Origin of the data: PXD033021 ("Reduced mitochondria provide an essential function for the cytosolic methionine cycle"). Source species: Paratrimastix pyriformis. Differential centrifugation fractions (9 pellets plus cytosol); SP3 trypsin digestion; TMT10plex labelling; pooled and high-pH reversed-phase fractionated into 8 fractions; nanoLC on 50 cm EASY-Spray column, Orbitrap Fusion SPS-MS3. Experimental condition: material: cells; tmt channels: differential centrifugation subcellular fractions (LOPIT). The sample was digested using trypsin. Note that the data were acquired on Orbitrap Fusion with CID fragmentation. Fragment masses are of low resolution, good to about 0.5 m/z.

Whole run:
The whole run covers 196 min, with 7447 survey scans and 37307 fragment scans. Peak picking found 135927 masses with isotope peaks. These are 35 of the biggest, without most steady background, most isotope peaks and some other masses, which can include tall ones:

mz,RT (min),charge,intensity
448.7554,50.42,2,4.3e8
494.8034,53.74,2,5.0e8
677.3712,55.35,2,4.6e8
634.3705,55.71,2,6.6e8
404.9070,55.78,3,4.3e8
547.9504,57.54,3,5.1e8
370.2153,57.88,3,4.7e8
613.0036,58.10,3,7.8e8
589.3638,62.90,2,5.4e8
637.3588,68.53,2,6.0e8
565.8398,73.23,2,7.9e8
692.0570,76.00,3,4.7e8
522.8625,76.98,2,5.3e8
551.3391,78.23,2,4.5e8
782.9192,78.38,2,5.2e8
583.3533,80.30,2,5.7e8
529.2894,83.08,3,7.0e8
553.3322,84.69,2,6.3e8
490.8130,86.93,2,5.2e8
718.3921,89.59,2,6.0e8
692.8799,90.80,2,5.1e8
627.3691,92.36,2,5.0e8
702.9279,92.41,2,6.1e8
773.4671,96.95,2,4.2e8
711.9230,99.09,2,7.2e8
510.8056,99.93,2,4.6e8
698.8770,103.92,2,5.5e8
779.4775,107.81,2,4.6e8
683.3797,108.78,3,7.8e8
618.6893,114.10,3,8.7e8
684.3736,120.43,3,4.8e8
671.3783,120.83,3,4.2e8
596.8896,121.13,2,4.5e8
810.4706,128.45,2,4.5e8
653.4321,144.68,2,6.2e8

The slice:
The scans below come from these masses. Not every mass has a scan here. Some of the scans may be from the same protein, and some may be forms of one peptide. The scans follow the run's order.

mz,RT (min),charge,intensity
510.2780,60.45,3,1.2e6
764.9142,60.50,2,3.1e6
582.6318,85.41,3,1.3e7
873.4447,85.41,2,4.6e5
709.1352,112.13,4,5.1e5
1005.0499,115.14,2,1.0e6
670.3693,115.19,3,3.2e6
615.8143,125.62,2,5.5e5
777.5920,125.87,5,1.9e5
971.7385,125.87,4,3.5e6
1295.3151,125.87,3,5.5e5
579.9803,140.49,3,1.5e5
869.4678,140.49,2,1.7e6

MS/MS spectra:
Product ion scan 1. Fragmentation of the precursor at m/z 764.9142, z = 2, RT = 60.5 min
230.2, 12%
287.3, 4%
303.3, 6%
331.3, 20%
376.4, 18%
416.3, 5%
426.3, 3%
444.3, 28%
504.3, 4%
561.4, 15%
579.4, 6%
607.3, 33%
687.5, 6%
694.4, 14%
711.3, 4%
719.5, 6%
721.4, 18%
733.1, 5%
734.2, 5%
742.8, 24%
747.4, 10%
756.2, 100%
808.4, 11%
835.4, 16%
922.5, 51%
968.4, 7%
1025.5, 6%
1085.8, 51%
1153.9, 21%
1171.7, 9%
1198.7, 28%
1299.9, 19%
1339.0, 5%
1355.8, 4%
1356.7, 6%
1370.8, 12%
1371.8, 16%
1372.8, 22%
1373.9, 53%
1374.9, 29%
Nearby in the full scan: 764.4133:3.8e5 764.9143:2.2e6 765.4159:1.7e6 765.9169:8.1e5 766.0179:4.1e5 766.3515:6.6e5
Peptide: (+229.16)-TLYSNC(+57.02)GQK(+229.16)
Confidence in the match: almost certain
Fragment annotation:
376.4  y1
504.3  y2
561.4  y3
721.4  y4
835.4  y5
922.5  y6
1085.8  y7
1198.7  y8
331.3  b1
444.3  b2
607.3  b3
694.4  b4
808.4  b5
968.4  b6
1025.5  b7
426.3  b2-18
303.3  a1
416.3  a2
579.4  a3
756.2  precursor-18^2

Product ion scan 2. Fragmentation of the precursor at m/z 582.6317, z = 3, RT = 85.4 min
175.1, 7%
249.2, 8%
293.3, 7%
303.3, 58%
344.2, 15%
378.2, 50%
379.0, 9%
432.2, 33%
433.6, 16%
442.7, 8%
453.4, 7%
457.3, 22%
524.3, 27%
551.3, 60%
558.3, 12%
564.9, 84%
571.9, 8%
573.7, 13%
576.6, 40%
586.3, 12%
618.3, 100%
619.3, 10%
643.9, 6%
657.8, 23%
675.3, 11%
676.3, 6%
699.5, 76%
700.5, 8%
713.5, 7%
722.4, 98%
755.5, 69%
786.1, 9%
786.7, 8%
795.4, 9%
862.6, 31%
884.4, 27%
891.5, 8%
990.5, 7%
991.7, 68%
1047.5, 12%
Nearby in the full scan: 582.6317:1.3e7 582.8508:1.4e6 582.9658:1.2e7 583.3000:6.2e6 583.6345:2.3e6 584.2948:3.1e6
Peptide: (+229.16)-NIEIYEHWEQR
Confidence in the match: almost certain
Fragment annotation:
175.1  y1
303.3  y2
432.2  y3
618.3  y4
755.5  y5
378.2  y5^2
884.4  y6
442.7  y6^2
1047.5  y7
524.3  y7^2
344.2  b1
457.3  b2
586.3  b3
699.5  b4
862.6  b5
991.7  b6
564.9  b7^2
657.8  b8^2
722.4  b9^2
786.7  b10^2
571.9  y8-18^2
713.5  b9-18^2
558.3  a3
576.6  precursor-18^3
619.3  y4+i
700.5  b4+i

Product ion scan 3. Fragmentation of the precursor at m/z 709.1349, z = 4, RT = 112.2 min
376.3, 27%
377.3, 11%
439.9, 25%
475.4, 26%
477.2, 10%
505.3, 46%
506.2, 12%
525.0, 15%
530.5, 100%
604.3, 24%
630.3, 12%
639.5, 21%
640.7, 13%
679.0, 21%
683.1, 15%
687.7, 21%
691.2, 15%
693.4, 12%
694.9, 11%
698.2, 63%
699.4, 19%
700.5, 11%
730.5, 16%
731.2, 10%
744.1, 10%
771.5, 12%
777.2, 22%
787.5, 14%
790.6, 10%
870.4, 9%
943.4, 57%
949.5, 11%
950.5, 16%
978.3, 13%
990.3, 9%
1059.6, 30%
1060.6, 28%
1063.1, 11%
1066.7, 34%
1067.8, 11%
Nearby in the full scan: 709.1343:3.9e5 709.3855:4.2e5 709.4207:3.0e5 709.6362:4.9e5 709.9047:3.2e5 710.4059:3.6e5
Peptide: (+229.16)-AVPAAAPAAPAAAEAPEVAGGMEVEK(+229.16)
Confidence in the match: highly likely
Fragment annotation:
376.3  y1
505.3  y2
604.3  y3
943.4  y17^2
949.5  b9
694.9  b14^2
730.5  b15^2
639.5  b5 or y10^2
978.3  y7 or y18^2
506.2  y2+i

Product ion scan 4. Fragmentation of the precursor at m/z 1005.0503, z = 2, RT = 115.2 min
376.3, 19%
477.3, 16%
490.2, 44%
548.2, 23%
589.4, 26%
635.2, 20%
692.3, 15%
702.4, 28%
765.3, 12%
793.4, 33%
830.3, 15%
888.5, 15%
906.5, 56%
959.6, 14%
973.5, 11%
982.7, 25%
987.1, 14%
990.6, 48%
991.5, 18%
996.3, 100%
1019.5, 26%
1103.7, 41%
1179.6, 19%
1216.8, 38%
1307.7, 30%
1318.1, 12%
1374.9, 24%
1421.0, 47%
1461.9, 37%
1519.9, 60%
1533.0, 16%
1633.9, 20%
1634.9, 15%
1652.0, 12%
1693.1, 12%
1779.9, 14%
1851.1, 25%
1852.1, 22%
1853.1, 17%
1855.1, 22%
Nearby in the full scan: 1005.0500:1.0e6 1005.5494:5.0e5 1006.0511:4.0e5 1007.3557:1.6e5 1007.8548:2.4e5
Peptide: (+229.16)-SC(+57.02)ASGTLLC(+57.02)QLVNK(+229.16)
Confidence in the match: almost certain
Fragment annotation:
376.3  y1
490.2  y2
589.4  y3
702.4  y4
830.3  y5
990.6  y6
1103.7  y7
1216.8  y8
1318.1  y9
1374.9  y10
1461.9  y11
1533.0  y12
1693.1  y13
477.3  b2
548.2  b3
635.2  b4
692.3  b5
793.4  b6
906.5  b7
1019.5  b8
1179.6  b9
1307.7  b10
1421.0  b11
1519.9  b12
1633.9  b13
973.5  y6-17
888.5  b7-18
765.3  a6
996.3  precursor-18^2
991.5  y6+i
1634.9  b13+i

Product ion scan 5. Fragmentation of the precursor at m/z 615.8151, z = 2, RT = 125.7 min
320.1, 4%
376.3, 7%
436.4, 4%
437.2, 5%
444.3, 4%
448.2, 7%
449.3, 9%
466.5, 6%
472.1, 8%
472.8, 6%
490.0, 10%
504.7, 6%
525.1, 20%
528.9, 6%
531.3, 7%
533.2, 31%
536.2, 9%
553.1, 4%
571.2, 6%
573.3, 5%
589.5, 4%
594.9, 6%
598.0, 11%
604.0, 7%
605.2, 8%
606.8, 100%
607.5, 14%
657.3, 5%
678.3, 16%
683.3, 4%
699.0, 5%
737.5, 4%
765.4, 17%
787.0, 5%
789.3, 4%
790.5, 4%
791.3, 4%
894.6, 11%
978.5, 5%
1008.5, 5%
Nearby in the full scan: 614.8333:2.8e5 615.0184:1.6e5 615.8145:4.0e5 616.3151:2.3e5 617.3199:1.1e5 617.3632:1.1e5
Peptide: (+229.16)-TLSFSENGF
Confidence in the match: almost certain
Fragment annotation:
553.1  y5
444.3  b2
531.3  b3
678.3  b4
765.4  b5
894.6  b6
1008.5  b7
320.1  y3-17
448.2  y4-18
449.3  y4-17
536.2  y5-17
683.3  y6-17
737.5  a5
606.8  precursor-18^2

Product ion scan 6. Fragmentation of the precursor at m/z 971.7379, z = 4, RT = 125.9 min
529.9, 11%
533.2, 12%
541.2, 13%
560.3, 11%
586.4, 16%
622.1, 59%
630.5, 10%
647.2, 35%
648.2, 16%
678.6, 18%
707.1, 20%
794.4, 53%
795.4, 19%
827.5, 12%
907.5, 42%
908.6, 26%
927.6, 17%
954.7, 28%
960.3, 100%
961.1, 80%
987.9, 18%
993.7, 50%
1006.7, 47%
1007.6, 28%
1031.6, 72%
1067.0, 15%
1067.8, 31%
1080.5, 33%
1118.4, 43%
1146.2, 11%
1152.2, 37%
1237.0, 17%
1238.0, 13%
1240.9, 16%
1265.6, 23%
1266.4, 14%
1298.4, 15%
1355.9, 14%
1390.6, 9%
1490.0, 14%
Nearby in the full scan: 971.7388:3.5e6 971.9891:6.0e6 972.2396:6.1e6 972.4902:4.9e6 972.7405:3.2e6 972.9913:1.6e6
Peptide: (+229.16)-TTQPGIAC(+57.02)LALGPDQHTAATGGMDGQVVLFNTEQR
Confidence in the match: highly likely
Fragment annotation:
533.2  y4
647.2  y5
794.4  y6
907.5  y7
1006.7  y8
1237.0  y23^2
1265.6  y24^2
560.3  b3
827.5  b6
529.9  b8^2
586.4  b9^2
1355.9  b11
678.6  b11^2
707.1  b12^2
1031.6  b18^2
1146.2  b21^2
1390.6  b26^2
648.2  y5+i
795.4  y6+i
908.6  y7+i
1007.6  y8+i

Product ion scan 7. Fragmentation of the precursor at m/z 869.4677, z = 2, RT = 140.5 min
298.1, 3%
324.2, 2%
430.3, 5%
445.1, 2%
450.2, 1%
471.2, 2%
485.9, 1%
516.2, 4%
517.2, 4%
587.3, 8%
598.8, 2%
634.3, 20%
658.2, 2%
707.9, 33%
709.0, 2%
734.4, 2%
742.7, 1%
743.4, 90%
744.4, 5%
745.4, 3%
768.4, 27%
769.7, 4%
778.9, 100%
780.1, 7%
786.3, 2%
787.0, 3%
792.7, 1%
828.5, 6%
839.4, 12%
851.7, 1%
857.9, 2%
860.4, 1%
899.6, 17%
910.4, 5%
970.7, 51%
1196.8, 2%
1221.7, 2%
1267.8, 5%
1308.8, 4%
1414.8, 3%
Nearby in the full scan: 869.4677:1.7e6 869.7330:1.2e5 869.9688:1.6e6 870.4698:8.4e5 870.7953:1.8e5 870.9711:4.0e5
Peptide: (+229.16)-TVSPTLAAPEAFAAY
Confidence in the match: almost certain
Fragment annotation:
324.2  y3
471.2  y4
768.4  y7
839.4  y8
910.4  y9
1221.7  y12
1308.8  y13
430.3  b2
828.5  b6
899.6  b7
970.7  b8
1196.8  b10
1267.8  b11
1414.8  b12

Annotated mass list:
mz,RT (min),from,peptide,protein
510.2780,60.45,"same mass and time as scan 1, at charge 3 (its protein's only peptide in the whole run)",(+229.16)-TLYSNC(+57.02)GQK(+229.16),RRM domain-containing protein (A0ABQ8UY22) (rests on one peptide)
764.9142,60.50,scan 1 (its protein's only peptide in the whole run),(+229.16)-TLYSNC(+57.02)GQK(+229.16),RRM domain-containing protein (A0ABQ8UY22) (rests on one peptide)
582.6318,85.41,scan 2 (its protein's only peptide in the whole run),(+229.16)-NIEIYEHWEQR,At2g23090-like zinc-binding domain-containing protein (A0ABQ8UNU9) (rests on one peptide)
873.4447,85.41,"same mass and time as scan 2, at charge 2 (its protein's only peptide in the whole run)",(+229.16)-NIEIYEHWEQR,At2g23090-like zinc-binding domain-containing protein (A0ABQ8UNU9) (rests on one peptide)
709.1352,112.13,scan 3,(+229.16)-AVPAAAPAAPAAAEAPEVAGGMEVEK(+229.16),Pre-mRNA-processing factor 19 (A0ABQ8UQH0)
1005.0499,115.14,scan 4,(+229.16)-SC(+57.02)ASGTLLC(+57.02)QLVNK(+229.16),Calponin-homology (CH) domain-containing protein (A0ABQ8UUW7)
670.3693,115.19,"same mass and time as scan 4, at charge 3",(+229.16)-SC(+57.02)ASGTLLC(+57.02)QLVNK(+229.16),Calponin-homology (CH) domain-containing protein (A0ABQ8UUW7)
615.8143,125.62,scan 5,(+229.16)-TLSFSENGF,Pre-mRNA-processing factor 19 (A0ABQ8UQH0)
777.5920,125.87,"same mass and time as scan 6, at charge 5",(+229.16)-TTQPGIAC(+57.02)LALGPDQHTAATGGMDGQVVLFNTEQR,Pre-mRNA-processing factor 19 (A0ABQ8UQH0)
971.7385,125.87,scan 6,(+229.16)-TTQPGIAC(+57.02)LALGPDQHTAATGGMDGQVVLFNTEQR,Pre-mRNA-processing factor 19 (A0ABQ8UQH0)
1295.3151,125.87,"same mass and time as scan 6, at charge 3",(+229.16)-TTQPGIAC(+57.02)LALGPDQHTAATGGMDGQVVLFNTEQR,Pre-mRNA-processing factor 19 (A0ABQ8UQH0)
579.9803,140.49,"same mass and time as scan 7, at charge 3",(+229.16)-TVSPTLAAPEAFAAY,Pre-mRNA-processing factor 19 (A0ABQ8UQH0)
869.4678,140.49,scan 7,(+229.16)-TVSPTLAAPEAFAAY,Pre-mRNA-processing factor 19 (A0ABQ8UQH0)

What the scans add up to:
- Scans 3, 5, 6 and 7: 4 peptides of Pre-mRNA-processing factor 19 (PAPYR_1961, A0ABQ8UQH0). These scans cover residues 94-119, 146-160, 171-205 and 353-361 of its 473 residues.